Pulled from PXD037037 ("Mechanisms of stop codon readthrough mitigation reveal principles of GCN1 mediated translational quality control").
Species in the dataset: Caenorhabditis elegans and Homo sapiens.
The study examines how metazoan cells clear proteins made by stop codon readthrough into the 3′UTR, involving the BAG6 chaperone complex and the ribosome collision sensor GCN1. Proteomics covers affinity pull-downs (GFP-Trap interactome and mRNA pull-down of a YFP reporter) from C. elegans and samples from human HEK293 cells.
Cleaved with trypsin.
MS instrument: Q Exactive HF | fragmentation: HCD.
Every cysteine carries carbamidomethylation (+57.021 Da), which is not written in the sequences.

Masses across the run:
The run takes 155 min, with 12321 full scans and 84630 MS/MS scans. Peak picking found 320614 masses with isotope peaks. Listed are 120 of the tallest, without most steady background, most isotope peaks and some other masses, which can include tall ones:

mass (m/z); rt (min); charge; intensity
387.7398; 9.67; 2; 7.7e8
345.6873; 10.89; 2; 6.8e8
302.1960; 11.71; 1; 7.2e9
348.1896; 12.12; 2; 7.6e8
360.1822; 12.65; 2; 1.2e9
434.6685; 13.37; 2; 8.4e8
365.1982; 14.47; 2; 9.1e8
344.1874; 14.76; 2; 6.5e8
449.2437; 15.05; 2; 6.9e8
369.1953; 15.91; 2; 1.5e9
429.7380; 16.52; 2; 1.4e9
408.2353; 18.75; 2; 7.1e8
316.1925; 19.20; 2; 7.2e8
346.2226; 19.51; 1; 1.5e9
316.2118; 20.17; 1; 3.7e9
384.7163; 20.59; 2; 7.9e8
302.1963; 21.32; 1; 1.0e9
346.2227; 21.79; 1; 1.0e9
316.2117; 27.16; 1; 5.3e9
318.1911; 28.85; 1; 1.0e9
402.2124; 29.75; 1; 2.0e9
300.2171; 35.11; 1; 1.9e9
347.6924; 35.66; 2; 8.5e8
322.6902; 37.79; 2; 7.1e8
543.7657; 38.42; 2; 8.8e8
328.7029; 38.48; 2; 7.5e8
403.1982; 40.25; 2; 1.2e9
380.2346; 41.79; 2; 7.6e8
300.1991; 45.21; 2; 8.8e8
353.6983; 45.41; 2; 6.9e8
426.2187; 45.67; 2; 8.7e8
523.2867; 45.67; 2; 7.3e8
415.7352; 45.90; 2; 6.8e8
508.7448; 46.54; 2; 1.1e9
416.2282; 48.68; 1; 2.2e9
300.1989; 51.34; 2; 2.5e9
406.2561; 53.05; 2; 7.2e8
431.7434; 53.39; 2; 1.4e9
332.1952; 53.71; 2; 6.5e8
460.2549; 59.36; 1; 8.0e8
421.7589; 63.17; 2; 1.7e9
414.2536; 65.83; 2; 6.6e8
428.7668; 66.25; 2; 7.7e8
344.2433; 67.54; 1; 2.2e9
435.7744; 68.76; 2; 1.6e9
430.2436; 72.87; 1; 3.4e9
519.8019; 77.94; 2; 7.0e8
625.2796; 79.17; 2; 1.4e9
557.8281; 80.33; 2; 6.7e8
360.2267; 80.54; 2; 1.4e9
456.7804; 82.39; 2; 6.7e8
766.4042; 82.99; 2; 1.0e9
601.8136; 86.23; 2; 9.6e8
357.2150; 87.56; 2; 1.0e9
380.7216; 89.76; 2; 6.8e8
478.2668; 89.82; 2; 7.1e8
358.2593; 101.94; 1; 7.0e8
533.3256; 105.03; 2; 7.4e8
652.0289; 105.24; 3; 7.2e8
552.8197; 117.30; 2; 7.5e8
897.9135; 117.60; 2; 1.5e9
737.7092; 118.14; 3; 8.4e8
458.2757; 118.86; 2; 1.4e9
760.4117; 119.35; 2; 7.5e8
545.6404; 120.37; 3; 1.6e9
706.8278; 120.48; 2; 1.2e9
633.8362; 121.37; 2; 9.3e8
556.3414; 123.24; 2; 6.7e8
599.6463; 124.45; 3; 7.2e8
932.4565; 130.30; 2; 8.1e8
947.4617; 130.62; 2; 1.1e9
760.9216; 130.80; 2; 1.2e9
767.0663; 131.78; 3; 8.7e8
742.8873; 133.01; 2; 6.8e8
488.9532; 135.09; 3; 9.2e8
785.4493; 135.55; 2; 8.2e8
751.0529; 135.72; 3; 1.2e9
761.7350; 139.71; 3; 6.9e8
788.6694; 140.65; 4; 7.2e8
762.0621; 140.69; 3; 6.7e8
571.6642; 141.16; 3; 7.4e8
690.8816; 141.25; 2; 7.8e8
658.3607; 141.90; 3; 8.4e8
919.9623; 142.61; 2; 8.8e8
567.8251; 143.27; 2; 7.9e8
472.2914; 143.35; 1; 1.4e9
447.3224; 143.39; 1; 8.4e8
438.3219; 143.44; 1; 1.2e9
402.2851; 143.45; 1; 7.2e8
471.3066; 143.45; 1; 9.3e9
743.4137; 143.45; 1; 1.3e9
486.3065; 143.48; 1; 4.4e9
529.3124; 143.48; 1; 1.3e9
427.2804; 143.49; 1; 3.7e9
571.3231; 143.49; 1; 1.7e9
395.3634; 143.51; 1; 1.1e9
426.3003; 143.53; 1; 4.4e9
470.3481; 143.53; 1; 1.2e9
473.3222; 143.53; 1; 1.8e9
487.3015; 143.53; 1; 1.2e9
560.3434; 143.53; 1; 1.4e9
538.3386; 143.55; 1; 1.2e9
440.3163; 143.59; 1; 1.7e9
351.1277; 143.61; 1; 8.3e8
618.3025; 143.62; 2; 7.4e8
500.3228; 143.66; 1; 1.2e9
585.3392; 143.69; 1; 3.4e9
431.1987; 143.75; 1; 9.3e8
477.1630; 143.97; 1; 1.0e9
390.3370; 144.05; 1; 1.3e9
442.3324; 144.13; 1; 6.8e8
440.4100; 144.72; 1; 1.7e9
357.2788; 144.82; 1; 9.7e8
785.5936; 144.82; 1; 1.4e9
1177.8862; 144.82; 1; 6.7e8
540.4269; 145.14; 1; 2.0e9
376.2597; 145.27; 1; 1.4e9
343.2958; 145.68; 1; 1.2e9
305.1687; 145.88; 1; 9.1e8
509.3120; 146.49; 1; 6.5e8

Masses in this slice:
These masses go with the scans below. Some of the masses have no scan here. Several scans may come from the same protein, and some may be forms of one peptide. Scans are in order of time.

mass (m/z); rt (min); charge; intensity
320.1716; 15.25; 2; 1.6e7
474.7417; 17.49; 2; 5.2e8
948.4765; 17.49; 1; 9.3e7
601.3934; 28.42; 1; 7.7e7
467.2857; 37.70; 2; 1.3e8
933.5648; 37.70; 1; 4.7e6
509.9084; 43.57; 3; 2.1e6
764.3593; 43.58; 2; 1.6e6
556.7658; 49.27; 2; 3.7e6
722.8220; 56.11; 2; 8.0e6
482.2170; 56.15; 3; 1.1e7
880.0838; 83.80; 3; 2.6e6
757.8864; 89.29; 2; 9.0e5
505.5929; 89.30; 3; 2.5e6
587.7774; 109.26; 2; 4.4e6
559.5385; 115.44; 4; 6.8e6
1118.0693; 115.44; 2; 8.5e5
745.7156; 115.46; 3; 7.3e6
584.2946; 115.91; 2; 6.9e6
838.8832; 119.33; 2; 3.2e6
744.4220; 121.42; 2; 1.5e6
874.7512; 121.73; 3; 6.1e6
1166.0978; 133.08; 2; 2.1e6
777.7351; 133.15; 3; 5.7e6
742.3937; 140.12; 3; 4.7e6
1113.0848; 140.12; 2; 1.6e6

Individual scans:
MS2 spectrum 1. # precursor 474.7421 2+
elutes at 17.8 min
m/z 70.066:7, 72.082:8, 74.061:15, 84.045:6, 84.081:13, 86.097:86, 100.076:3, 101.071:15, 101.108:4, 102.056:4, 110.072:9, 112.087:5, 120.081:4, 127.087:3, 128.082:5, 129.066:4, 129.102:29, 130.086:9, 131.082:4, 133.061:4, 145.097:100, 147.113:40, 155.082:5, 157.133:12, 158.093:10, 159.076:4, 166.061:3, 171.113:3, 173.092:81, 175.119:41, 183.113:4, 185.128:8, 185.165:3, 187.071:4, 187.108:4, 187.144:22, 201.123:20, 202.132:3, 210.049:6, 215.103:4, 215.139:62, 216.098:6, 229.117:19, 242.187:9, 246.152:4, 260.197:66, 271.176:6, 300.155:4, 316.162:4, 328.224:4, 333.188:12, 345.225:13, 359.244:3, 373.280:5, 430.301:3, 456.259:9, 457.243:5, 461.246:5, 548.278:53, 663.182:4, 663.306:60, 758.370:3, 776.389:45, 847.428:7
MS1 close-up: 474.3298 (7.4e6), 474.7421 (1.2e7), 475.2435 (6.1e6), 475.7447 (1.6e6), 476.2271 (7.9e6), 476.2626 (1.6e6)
Fragment matches:
- y1 +R, 175.119
- y3 +SA, 333.188
- y4 +Q, 461.246
- y5 +S, 548.278
- y6 +D, 663.306
- y7 +L, 776.389
- y8 +A, 847.428
- b2 +TA, 173.092
- y1-NH3, 158.093
- y3-NH3, 316.162
- b2-H2O, 155.082
- a1, 74.061
- a2, 145.097
- internal SA-CO, 131.082
- internal AL-CO, 157.133
- internal SA, 159.076
- internal AL, 185.128
- internal LD-CO, 201.123
- internal SQ, 216.098
- internal LD, 229.117
- internal ALD, 300.155
- imm(Q-NH3), 84.045
- imm(L/I), 86.097
- imm(Q), 101.071
- imm(R-NH3), 112.087
Ranking:
* TALDSQSAR: almost certain, 99%

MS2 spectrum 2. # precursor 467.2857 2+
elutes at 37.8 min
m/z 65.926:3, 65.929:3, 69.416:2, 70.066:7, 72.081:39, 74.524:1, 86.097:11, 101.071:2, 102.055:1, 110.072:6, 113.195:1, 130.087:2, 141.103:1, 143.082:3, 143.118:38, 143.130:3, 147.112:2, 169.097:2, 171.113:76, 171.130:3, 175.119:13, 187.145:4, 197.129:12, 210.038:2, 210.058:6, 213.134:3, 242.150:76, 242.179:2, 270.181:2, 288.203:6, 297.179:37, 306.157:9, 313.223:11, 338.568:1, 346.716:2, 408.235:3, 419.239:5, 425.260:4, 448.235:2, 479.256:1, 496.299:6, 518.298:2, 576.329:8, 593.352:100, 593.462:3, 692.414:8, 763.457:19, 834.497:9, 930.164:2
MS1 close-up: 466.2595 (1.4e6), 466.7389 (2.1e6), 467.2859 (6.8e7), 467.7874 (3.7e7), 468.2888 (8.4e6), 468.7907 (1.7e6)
Fragment matches:
- y1 +R, 175.119
- y2 +I, 288.203
- y3 +H, 425.260
- y4 +A, 496.299
- y5 +P, 593.352
- y5^2, 297.179
- y6 +V, 692.414
- y6^2, 346.716
- y7 +A, 763.457
- y8 +A, 834.497
- b2 +VA, 171.113
- b3 +A, 242.150
- y3-NH3, 408.235
- y5-NH3, 576.329
- a2, 143.118
- internal PA-CO, 141.103
- internal AA, 143.082
- internal PA, 169.097
- internal VP, 197.129
- internal PAH, 306.157
- internal PAHI, 419.239
- imm(P), 70.066
- imm(V), 72.081
- imm(L/I), 86.097
- imm(H), 110.072
Ranking:
* VAAVPAHIR: almost certain, 99%

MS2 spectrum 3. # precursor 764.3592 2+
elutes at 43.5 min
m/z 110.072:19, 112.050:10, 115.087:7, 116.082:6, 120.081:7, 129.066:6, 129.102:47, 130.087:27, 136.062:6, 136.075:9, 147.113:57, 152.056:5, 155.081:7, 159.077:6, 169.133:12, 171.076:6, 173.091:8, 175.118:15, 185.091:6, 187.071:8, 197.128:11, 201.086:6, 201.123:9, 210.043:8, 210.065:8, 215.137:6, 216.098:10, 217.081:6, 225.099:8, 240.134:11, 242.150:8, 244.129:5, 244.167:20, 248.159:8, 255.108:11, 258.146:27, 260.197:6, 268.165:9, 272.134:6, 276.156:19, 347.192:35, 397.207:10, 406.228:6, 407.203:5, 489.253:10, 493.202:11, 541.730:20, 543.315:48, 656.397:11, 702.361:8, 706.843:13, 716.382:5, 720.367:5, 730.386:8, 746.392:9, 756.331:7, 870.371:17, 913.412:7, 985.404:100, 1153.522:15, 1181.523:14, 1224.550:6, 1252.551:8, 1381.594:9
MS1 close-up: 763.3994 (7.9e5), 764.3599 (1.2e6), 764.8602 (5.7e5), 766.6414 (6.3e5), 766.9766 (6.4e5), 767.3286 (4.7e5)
Fragment matches:
- y1 +K, 147.113
- y2 +E, 276.156
- y3 +A, 347.192
- y5 +PV, 543.315
- y12^2, 706.843
- b2 +DR, 272.134
- b6, 756.331
- b7 +N, 870.371
- b8 +D, 985.404
- b8^2, 493.202
- b9^2 +P, 541.730
- b10 +V, 1181.523
- b11 +A, 1252.551
- b12 +E, 1381.594
- y1-H2O, 129.102
- y1-NH3, 130.087
- y2-H2O, 258.146
- y9-NH3, 913.412
- b2-NH3, 255.108
- a3, 407.203
- a10, 1153.522
- internal GT, 159.077
- internal PV-CO, 169.133
- internal AE-CO, 173.091
- internal PV, 197.128
- internal AE, 201.086
- internal TN, 216.098
- internal PVA, 268.165
- internal PVAE, 397.207
- imm(Y), 136.075
Ranking:
* DRYYGTNDPVAEK: almost certain, 99%

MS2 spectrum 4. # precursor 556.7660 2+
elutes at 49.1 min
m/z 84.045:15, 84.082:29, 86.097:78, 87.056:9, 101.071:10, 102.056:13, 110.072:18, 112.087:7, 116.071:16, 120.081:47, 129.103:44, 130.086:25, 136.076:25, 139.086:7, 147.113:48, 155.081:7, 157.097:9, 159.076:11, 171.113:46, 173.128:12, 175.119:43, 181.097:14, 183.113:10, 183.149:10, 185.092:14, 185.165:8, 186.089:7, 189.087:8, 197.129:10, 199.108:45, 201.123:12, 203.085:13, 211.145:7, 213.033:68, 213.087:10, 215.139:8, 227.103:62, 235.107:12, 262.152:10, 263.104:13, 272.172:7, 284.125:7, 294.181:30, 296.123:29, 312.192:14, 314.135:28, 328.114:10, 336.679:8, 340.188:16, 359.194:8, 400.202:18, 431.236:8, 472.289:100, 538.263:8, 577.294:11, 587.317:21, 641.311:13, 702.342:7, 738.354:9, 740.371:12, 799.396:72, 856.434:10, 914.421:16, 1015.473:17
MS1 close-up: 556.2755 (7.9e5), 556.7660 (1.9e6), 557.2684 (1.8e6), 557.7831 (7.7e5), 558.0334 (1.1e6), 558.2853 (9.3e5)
Fragment matches:
- y1 +R, 175.119
- y2 +S, 262.152
- y4 +PL, 472.289
- y5 +D, 587.317
- y6 +D, 702.342
- y7 +P, 799.396
- y7^2, 400.202
- y8 +D, 914.421
- y9 +T, 1015.473
- b2 +PT, 199.108
- b3 +D, 314.135
- b2-H2O, 181.097
- b3-H2O, 296.123
- a2, 171.113
- internal LS-CO, 173.128
- internal LS-H2O, 183.113
- internal PL-CO, 183.149
- internal DP-CO, 185.092
- internal LS, 201.123
- internal PL, 211.145
- internal DP, 213.087
- internal DPD, 328.114
- imm(L/I), 86.097
- imm(R-NH3), 112.087
Ranking:
* PTDPDDPLSR: almost certain, 99%

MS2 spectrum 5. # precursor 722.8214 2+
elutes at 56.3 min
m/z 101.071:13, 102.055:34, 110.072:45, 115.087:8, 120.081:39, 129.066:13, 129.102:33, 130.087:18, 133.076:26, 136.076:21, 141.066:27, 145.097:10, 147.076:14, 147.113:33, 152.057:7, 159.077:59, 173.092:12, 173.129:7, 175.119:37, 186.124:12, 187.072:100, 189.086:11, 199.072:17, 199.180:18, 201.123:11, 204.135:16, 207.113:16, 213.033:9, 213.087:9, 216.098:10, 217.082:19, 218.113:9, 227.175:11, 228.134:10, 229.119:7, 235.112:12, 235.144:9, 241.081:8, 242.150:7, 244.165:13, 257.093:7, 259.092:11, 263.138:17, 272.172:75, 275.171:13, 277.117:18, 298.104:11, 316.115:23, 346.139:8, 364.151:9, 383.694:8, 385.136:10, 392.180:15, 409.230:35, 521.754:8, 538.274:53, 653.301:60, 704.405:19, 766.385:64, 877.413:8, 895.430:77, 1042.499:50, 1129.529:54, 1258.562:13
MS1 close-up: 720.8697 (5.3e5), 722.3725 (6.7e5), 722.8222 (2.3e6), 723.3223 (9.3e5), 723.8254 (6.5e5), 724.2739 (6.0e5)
Fragment matches:
- y1 +R, 175.119
- y2 +P, 272.172
- y3 +H, 409.230
- y4 +E, 538.274
- y5 +D, 653.301
- y6 +I, 766.385
- y6^2, 383.694
- y7 +E, 895.430
- y8 +F, 1042.499
- y8^2, 521.754
- y9 +S, 1129.529
- y10 +E, 1258.562
- b2 +GE, 187.072
- b3 +E, 316.115
- y7-H2O, 877.413
- b3-H2O, 298.104
- b4-H2O, 385.136
- a2, 159.077
- internal ES-CO, 189.086
- internal ES-H2O, 199.072
- internal ID-CO, 201.123
- internal ES, 217.082
- internal ID, 229.119
- internal EE-H2O, 241.081
- internal EE, 259.092
- internal FE, 277.117
- internal ESF-H2O, 346.139
- internal ESF, 364.151
- imm(E), 102.055
- imm(H), 110.072
- imm(F), 120.081
Ranking:
* GEESFEIDEHPR: almost certain, 99%

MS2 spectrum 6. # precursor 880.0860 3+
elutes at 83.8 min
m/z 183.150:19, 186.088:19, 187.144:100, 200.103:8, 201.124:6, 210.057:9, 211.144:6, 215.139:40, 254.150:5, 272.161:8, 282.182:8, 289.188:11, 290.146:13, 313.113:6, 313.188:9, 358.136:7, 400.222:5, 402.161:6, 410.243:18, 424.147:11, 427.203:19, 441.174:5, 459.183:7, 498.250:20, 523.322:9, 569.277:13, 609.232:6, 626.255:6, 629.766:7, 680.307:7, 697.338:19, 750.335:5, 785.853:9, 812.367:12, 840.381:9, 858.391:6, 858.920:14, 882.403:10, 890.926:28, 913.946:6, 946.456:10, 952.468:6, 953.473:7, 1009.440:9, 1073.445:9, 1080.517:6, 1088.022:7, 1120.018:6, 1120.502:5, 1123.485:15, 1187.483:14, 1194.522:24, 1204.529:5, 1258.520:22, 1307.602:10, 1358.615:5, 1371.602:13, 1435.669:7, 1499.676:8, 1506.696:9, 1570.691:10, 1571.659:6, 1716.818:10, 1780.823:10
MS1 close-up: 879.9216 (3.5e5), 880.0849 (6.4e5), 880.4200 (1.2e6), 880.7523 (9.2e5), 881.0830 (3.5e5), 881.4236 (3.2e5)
Fragment matches:
- y2 +DR, 290.146
- y3 +H, 427.203
- y4 +A, 498.250
- y5 +A, 569.277
- y6 +Q, 697.338
- y7 +D, 812.367
- y9 +NM[Oxidation], 1073.445
- y10 +N, 1187.483
- y11 +A, 1258.520
- y11^2, 629.766
- y12 +I, 1371.602
- y13 +Q, 1499.676
- y13^2, 750.335
- y14 +A, 1570.691
- y14^2, 785.853
- y16 +PI, 1780.823
- y16^2, 890.926
- y21^2, 1120.018
- b2 +TL, 215.139
- b3 +G, 272.161
- b4 +Q, 400.222
- b9, 858.391
- y6-NH3, 680.307
- y9-CH4SO, 1009.440
- y10-CH4SO, 1123.485
- y11-CH4SO, 1194.522
- y12-CH4SO, 1307.602
- y13-CH4SO, 1435.669
- y14-CH4SO, 1506.696
- y16-CH4SO^2, 858.920
- y16-NH3^2, 882.403
- y17-NH3^2, 946.456
- b3-H2O, 254.150
- b9-H2O, 840.381
- a2, 187.144
- internal PI-CO, 183.150
- internal GQ, 186.088
- internal AQ, 200.103
- internal PI, 211.144
- internal PIA, 282.182
- internal IAQ, 313.188
- internal GQGD, 358.136
- internal DGTQ, 402.161
- internal QPIA, 410.243
- internal PIAQI, 523.322
Ranking:
* TLGQGDGTQPIAQIANNM[Oxidation]DQAAHDR: almost certain, 99%

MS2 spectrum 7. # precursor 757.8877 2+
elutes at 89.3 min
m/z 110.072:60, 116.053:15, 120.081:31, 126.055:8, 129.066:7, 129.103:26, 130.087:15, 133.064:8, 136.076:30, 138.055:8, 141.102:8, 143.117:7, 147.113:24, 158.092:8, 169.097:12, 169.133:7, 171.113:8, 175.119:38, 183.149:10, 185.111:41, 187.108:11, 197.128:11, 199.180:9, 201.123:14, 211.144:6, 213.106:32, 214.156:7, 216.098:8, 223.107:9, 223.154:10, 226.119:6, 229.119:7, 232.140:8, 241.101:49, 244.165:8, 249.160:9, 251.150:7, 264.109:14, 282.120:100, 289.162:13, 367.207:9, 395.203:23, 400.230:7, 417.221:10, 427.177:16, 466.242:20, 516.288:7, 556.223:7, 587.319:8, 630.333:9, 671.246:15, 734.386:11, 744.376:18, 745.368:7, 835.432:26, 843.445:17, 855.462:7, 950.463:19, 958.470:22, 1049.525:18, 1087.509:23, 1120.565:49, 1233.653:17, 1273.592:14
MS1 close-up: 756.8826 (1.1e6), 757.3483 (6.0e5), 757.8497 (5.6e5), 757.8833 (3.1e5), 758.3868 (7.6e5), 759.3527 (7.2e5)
Fragment matches:
- y1 +R, 175.119
- y6, 734.386
- y7 +T, 835.432
- y8 +D, 950.463
- y9 +V, 1049.525
- y10 +A, 1120.565
- y11 +I, 1233.653
- b3 +SGH, 282.120
- b4 +I, 395.203
- b5 +A, 466.242
- y1-NH3, 158.092
- b3-H2O, 264.109
- a4, 367.207
- imm(H), 110.072
- imm(F), 120.081
Ranking:
* SGHIAVDTPFSVER: almost certain, 99%

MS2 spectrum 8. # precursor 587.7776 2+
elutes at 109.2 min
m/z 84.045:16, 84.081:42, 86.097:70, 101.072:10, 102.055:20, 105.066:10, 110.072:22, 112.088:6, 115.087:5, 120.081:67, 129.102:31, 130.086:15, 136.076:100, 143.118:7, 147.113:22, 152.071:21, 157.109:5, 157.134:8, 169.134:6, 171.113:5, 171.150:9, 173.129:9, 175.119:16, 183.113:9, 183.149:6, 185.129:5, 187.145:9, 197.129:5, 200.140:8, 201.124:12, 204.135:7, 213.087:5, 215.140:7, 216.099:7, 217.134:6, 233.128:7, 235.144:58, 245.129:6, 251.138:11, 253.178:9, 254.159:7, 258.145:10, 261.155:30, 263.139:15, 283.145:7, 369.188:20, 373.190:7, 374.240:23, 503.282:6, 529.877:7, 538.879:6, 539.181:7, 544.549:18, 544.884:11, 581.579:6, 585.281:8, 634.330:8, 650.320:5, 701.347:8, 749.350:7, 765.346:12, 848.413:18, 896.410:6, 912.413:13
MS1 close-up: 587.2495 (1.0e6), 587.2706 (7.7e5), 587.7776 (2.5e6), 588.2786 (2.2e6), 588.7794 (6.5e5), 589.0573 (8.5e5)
Fragment matches:
- y1 +K, 147.113
- y2 +G, 204.135
- y3 +G, 261.155
- y4 +I, 374.240
- y5 +E, 503.282
- y6 +M[Oxidation], 650.320
- y7 +D, 765.346
- y8 +F, 912.413
- b2 +VY, 263.139
- y1-H2O, 129.102
- y1-NH3, 130.086
- y7-CH4SO, 701.347
- y8-CH4SO, 848.413
- b2-H2O, 245.129
- a2, 235.144
- internal IG-CO, 143.118
- internal IG, 171.113
- internal FDM[Oxidation]E, 539.181
- imm(E-H2O), 84.045
- imm(K-NH3), 84.081
- imm(L/I), 86.097
- imm(E), 102.055
- imm(F), 120.081
- imm(Y), 136.076
Ranking:
* VYFDM[Oxidation]EIGGK: almost certain, 99%

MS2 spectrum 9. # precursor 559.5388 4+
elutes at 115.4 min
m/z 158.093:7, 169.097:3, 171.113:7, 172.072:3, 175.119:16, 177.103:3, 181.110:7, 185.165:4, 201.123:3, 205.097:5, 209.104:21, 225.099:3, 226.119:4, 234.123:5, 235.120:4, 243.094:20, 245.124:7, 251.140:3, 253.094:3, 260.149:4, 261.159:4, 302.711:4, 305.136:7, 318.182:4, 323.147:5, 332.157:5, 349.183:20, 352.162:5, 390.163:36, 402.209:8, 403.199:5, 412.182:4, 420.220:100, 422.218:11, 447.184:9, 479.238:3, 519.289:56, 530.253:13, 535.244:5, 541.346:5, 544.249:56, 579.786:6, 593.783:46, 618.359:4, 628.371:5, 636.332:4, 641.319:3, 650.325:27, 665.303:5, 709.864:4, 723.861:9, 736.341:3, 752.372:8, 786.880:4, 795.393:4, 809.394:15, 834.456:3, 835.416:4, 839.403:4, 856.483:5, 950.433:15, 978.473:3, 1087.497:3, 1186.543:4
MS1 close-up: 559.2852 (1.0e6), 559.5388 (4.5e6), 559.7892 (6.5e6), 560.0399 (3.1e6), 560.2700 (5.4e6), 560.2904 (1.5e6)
Fragment matches:
- y1 +R, 175.119
- y3 +SS, 349.183
- y4 +A, 420.220
- y5 +V, 519.289
- y5^2, 260.149
- y6 +V, 618.359
- b2 +HA, 209.104
- b3 +N, 323.147
- b4 +V, 422.218
- b5 +G, 479.238
- b7 +AD, 665.303
- b8 +A, 736.341
- b9 +V, 835.416
- b10 +D, 950.433
- b11 +H, 1087.497
- b11^2, 544.249
- b12^2 +V, 593.783
- b13^2 +I, 650.325
- b14^2 +F, 723.861
- b15^2 +G, 752.372
- b16^2 +N, 809.394
- y1-NH3, 158.093
- y2-NH3, 245.124
- y3-NH3, 332.157
- y4-H2O, 402.209
- y4-NH3, 403.199
- y5-H2O^2, 251.140
- b3-H2O, 305.136
- b11-H2O^2, 535.244
- b13-H2O^2, 641.319
- a2, 181.110
- internal AV, 171.113
- internal GN, 172.072
- internal FG-CO, 177.103
- internal FG, 205.097
- internal DH-CO, 225.099
- internal DH, 253.094
- internal IF, 261.159
- internal IFG, 318.182
- internal VDH, 352.162
Ranking:
* HANVGADAVDHVIFGNVVASSR: almost certain, 99%

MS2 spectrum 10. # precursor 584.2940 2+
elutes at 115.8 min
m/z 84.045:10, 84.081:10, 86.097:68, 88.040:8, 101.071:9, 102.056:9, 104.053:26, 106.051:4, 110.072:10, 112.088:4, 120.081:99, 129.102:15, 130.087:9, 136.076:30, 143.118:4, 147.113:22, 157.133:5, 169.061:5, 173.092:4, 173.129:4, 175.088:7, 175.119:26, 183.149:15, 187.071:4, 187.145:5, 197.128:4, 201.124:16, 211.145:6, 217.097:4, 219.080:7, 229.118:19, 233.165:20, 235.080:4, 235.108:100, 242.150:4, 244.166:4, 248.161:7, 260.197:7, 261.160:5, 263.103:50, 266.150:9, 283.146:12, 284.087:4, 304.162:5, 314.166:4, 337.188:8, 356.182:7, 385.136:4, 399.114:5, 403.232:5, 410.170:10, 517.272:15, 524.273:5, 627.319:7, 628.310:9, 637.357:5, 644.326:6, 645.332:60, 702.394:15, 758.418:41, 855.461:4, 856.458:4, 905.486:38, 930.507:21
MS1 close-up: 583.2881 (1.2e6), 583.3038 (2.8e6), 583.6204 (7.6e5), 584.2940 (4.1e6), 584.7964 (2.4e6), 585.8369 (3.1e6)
Fragment matches:
- y1 +R, 175.119
- y2 +E, 304.162
- y3 +V, 403.232
- y4 +N, 517.272
- y5 +Q, 645.332
- y6 +L, 758.418
- y7 +F, 905.486
- b2 +DF, 263.103
- b3 +F, 410.170
- y5-H2O, 627.319
- y5-NH3, 628.310
- y5-H2O^2, 314.166
- a1, 88.040
- a2, 235.108
- internal VE-CO, 201.124
- internal VE, 229.118
- internal FL-CO, 233.165
- internal LQ, 242.150
- internal FL, 261.160
- imm(E-H2O), 84.045
- imm(L/I), 86.097
- imm(Q), 101.071
- imm(E), 102.056
- imm(R-NH3), 112.088
- imm(F), 120.081
Ranking:
* DFFLQNVER: almost certain, 99%

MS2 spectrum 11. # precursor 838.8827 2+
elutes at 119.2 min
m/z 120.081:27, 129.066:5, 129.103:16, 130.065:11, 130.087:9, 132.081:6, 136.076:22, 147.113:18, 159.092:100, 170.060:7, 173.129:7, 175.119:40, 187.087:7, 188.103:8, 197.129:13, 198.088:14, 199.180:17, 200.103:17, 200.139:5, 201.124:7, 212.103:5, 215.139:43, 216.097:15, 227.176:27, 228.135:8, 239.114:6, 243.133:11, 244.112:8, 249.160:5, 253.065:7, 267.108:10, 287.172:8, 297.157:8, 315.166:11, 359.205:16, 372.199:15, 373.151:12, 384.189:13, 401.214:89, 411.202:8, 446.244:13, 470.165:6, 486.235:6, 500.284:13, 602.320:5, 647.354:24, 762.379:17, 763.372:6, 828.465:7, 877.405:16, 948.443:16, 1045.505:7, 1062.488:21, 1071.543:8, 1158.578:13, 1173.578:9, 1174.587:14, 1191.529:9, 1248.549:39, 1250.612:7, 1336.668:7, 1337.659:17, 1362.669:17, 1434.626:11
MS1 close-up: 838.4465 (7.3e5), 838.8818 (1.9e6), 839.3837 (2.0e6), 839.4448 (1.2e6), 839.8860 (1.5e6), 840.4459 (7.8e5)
Fragment matches:
- y1 +R, 175.119
- y3 +PE, 401.214
- y4 +V, 500.284
- y5 +F, 647.354
- y6 +D, 762.379
- y7 +D, 877.405
- y8 +A, 948.443
- y9 +N, 1062.488
- y10 +E, 1191.529
- y11 +G, 1248.549
- y12 +W, 1434.626
- b2 +EI, 243.133
- b4 +WG, 486.235
- y3-NH3, 384.189
- b3-H2O, 411.202
- a2, 215.139
- internal VP, 197.129
- internal WGE, 373.151
- imm(F), 120.081
- imm(W), 159.092
Ranking:
* EIWGENADDFVPER: almost certain, 99%

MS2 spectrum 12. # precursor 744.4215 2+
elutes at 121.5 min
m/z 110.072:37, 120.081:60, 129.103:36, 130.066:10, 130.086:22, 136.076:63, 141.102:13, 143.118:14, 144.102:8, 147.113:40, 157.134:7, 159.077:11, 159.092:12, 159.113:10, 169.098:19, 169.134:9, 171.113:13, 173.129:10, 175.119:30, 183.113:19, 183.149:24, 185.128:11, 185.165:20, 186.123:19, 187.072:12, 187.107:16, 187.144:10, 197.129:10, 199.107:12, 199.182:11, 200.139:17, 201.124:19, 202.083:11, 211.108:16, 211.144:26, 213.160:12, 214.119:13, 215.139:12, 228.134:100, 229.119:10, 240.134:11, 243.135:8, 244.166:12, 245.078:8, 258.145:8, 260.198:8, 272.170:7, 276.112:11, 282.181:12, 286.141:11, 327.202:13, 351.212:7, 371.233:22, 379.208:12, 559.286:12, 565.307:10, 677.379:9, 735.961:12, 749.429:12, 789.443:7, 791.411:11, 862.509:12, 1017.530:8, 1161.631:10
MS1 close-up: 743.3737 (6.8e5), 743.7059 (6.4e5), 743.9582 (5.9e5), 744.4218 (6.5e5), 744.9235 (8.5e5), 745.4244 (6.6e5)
Fragment matches:
- y4, 371.233
- y6 +GH, 565.307
- y8 +AL, 749.429
- y9 +I, 862.509
- y13, 1161.631
- b2 +LN, 228.134
- b3 +V, 327.202
- b2-NH3, 211.108
- a2, 200.139
- internal PLA, 282.181
- internal ALGH, 379.208
- imm(H), 110.072
Ranking:
* LNVNGGAIALGHPLAA: highly likely, 85%

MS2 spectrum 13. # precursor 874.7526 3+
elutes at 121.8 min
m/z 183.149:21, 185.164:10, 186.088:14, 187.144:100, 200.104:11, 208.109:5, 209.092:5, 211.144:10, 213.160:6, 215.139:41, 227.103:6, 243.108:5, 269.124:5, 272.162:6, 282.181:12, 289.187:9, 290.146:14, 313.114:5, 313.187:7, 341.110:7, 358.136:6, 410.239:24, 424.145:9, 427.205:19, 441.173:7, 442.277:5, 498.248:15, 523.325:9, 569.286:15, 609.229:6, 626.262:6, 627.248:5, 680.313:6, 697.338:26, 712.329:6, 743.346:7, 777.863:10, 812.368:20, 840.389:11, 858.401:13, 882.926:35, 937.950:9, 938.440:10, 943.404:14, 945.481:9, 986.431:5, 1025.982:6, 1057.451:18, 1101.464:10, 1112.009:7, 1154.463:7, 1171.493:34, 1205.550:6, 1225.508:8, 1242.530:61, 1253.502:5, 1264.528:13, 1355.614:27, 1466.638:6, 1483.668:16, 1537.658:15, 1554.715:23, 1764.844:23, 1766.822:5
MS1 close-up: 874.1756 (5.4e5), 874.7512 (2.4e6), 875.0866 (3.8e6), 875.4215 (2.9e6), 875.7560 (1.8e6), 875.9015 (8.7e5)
Against scan 6, this peptide measures about 16.00 Da lighter. Recurring here: scan 6's b3, b9, y2, y3, y4, y5, y6 and y7. Moved by the same mass: scan 6's y9 to 1057.451, y10 to 1171.493, y11 to 1242.530, y12 to 1355.614, y13 to 1483.668.
Fragment matches:
- y2 +DR, 290.146
- y3 +H, 427.205
- y4 +A, 498.248
- y5 +A, 569.286
- y6 +Q, 697.338
- y7 +D, 812.368
- y8 +M, 943.404
- y9 +N, 1057.451
- y10 +N, 1171.493
- y11 +A, 1242.530
- y12 +I, 1355.614
- y13 +Q, 1483.668
- y14 +A, 1554.715
- y14^2, 777.863
- y16 +PI, 1764.844
- y16^2, 882.926
- y19^2 +GTQ, 1025.982
- y21^2 +GD, 1112.009
- b2 +TL, 215.139
- b3 +G, 272.162
- b9, 858.401
- y6-NH3, 680.313
- y10-NH3, 1154.463
- y11-NH3, 1225.508
- y13-NH3, 1466.638
- y17-H2O^2, 937.950
- b8-H2O, 712.329
- b9-H2O, 840.389
- a2, 187.144
- internal PI-CO, 183.149
- internal GQ, 186.088
- internal AQ, 200.104
- internal PI, 211.144
- internal GQG, 243.108
- internal PIA, 282.181
- internal IAQ, 313.187
- internal GQGD, 358.136
- internal QPIA, 410.239
- internal PIAQI, 523.325
Ranking:
* TLGQGDGTQPIAQIANNMDQAAHDR: almost certain, 99%

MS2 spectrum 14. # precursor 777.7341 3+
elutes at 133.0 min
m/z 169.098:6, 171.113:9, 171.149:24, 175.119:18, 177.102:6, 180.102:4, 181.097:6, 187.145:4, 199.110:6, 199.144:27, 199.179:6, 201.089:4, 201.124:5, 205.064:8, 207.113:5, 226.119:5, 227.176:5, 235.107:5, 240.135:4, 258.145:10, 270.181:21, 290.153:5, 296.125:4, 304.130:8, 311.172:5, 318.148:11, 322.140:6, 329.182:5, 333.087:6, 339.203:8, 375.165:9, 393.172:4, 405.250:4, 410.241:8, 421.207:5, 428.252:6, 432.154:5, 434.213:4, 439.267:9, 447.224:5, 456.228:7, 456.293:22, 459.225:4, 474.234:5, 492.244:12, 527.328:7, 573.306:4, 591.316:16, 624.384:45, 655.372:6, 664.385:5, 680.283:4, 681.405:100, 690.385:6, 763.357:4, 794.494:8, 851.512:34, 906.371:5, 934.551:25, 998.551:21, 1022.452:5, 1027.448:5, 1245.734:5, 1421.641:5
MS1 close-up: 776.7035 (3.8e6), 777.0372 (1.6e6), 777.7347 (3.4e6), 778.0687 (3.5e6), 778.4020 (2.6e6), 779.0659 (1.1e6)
Fragment matches:
- y1 +R, 175.119
- y4 +PAI, 456.293
- y5 +A, 527.328
- y6 +P, 624.384
- y7 +G, 681.405
- y8 +I, 794.494
- y9 +G, 851.512
- y10 +M[Oxidation], 998.551
- y13^2 +PTI, 655.372
- b2 +VV, 199.144
- b3 +A, 270.181
- b6 +YSA, 591.316
- b7 +V, 690.385
- b10 +GCD, 1022.452
- y4-NH3, 439.267
- y7-NH3, 664.385
- y10-CH4SO, 934.551
- y13-CH4SO, 1245.734
- b6-H2O, 573.306
- a2, 171.149
- internal PA, 169.098
- internal VA, 171.113
- internal PT-H2O, 181.097
- internal PT, 199.110
- internal M[Oxidation]G, 205.064
- internal AY-CO, 207.113
- internal GPA, 226.119
- internal AY, 235.107
- internal APA, 240.135
- internal SAV, 258.145
- internal AYS-H2O, 304.130
- internal IM[Oxidation]G, 318.148
- internal AYS, 322.140
- internal GCD, 333.087
- internal IGPA, 339.203
- internal VAYS, 421.207
- internal VGCD, 432.154
- internal PTIM[Oxidation], 459.225
Ranking:
* VVAYSAVGCDPTIM[Oxidation]GIGPAPAIR: almost certain, 99%

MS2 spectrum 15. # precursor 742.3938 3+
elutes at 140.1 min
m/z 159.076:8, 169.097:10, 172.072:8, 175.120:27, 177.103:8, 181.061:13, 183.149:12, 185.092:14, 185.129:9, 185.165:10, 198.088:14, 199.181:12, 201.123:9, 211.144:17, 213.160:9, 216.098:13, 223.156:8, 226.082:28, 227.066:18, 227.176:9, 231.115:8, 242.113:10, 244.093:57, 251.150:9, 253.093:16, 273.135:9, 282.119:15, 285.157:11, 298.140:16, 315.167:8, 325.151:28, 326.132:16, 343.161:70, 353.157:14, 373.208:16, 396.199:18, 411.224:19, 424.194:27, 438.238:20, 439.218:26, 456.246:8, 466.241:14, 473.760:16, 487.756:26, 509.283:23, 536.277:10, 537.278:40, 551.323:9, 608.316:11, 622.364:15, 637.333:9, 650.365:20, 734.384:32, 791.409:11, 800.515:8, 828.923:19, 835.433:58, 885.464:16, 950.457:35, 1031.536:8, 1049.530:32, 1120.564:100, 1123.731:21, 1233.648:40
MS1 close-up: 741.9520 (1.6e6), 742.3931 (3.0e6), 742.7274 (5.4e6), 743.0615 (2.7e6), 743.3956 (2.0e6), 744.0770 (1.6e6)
Against scan 7, this peptide measures about 710.40 Da heavier. Recurring here: that scan's y1, y6, y7, y8, y9, y10 and y11.
Fragment matches:
- y1 +R, 175.120
- y5, 637.333
- y6 +P, 734.384
- y7 +T, 835.433
- y8 +D, 950.457
- y9 +V, 1049.530
- y10 +A, 1120.564
- y11 +I, 1233.648
- y16^2, 828.923
- y17^2 +I, 885.464
- b2 +QD, 244.093
- b3 +V, 343.161
- b4 +I, 456.246
- b2-H2O, 226.082
- b2-NH3, 227.066
- b3-H2O, 325.151
- b3-NH3, 326.132
- b4-H2O, 438.238
- b4-NH3, 439.218
- b5-H2O, 551.323
- b10-H2O^2, 487.756
- a2, 216.098
- a3, 315.167
- internal AS, 159.076
- internal IA, 185.129
- internal VI-CO, 185.165
- internal II-CO, 199.181
- internal VI, 213.160
- internal HI-CO, 223.156
- internal II, 227.176
- internal HI, 251.150
- internal SGH, 282.119
- internal ASGH, 353.157
Ranking:
* QDVIIAASGHIAVDTPFSVER: almost certain, 99%

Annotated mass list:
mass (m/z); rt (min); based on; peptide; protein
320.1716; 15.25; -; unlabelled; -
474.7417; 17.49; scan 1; TALDSQSAR; rpl-7A
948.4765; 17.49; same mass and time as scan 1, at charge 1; TALDSQSAR; rpl-7A
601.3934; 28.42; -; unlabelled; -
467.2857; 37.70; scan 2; VAAVPAHIR; rpl-7A
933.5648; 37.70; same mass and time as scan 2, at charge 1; VAAVPAHIR; rpl-7A
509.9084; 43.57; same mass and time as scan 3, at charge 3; DRYYGTNDPVAEK; rbm-22
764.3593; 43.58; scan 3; DRYYGTNDPVAEK; rbm-22
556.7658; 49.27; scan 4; PTDPDDPLSR; rbm-22
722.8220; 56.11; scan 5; GEESFEIDEHPR; acaa-2
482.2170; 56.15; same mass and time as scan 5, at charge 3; GEESFEIDEHPR; acaa-2
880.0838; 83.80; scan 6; TLGQGDGTQPIAQIANNM[Oxidation]DQAAHDR; rbm-22
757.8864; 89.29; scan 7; SGHIAVDTPFSVER; cyn-5
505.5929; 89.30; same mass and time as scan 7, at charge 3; SGHIAVDTPFSVER; cyn-5
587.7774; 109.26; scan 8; VYFDM[Oxidation]EIGGK; cyn-5
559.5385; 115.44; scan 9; HANVGADAVDHVIFGNVVASSR; acaa-2
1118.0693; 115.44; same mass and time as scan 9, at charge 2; HANVGADAVDHVIFGNVVASSR; acaa-2
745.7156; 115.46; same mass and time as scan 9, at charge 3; HANVGADAVDHVIFGNVVASSR; acaa-2
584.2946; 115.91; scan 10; DFFLQNVER; rbm-22
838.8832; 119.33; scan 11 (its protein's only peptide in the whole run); EIWGENADDFVPER; cyp-13B1 (rests on one peptide)
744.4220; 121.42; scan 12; LNVNGGAIALGHPLAA; acaa-2
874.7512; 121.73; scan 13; TLGQGDGTQPIAQIANNMDQAAHDR; rbm-22
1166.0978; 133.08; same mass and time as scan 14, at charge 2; VVAYSAVGCDPTIM[Oxidation]GIGPAPAIR; acaa-2
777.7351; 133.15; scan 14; VVAYSAVGCDPTIM[Oxidation]GIGPAPAIR; acaa-2
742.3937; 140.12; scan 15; QDVIIAASGHIAVDTPFSVER; cyn-5
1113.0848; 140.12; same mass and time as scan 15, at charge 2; QDVIIAASGHIAVDTPFSVER; cyn-5

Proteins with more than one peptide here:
- Scans 1 and 2: 2 peptides of Large ribosomal subunit protein eL8 (rpl-7A, Q966C6). These scans cover residues 11-19 and 86-94 of its 265 residues.
- Scans 3, 4, 6, 10 and 13: 4 peptides of Pre-mRNA-splicing factor RBM22 (rbm-22, Q22412). These scans cover residues 116-149, 189-198 and 203-215 of its 408 residues.
- Scans 5, 9, 12 and 14: 4 peptides of 3-ketoacyl-CoA thiolase, mitochondrial (acaa-2, O45552). These scans cover residues 42-63, 212-223, 277-299 and 339-354 of its 394 residues.
- Scans 7, 8 and 15: 3 peptides of Peptidyl-prolyl cis-trans isomerase 5 (cyn-5, P52013). These scans cover residues 31-40 and 180-200 of its 204 residues.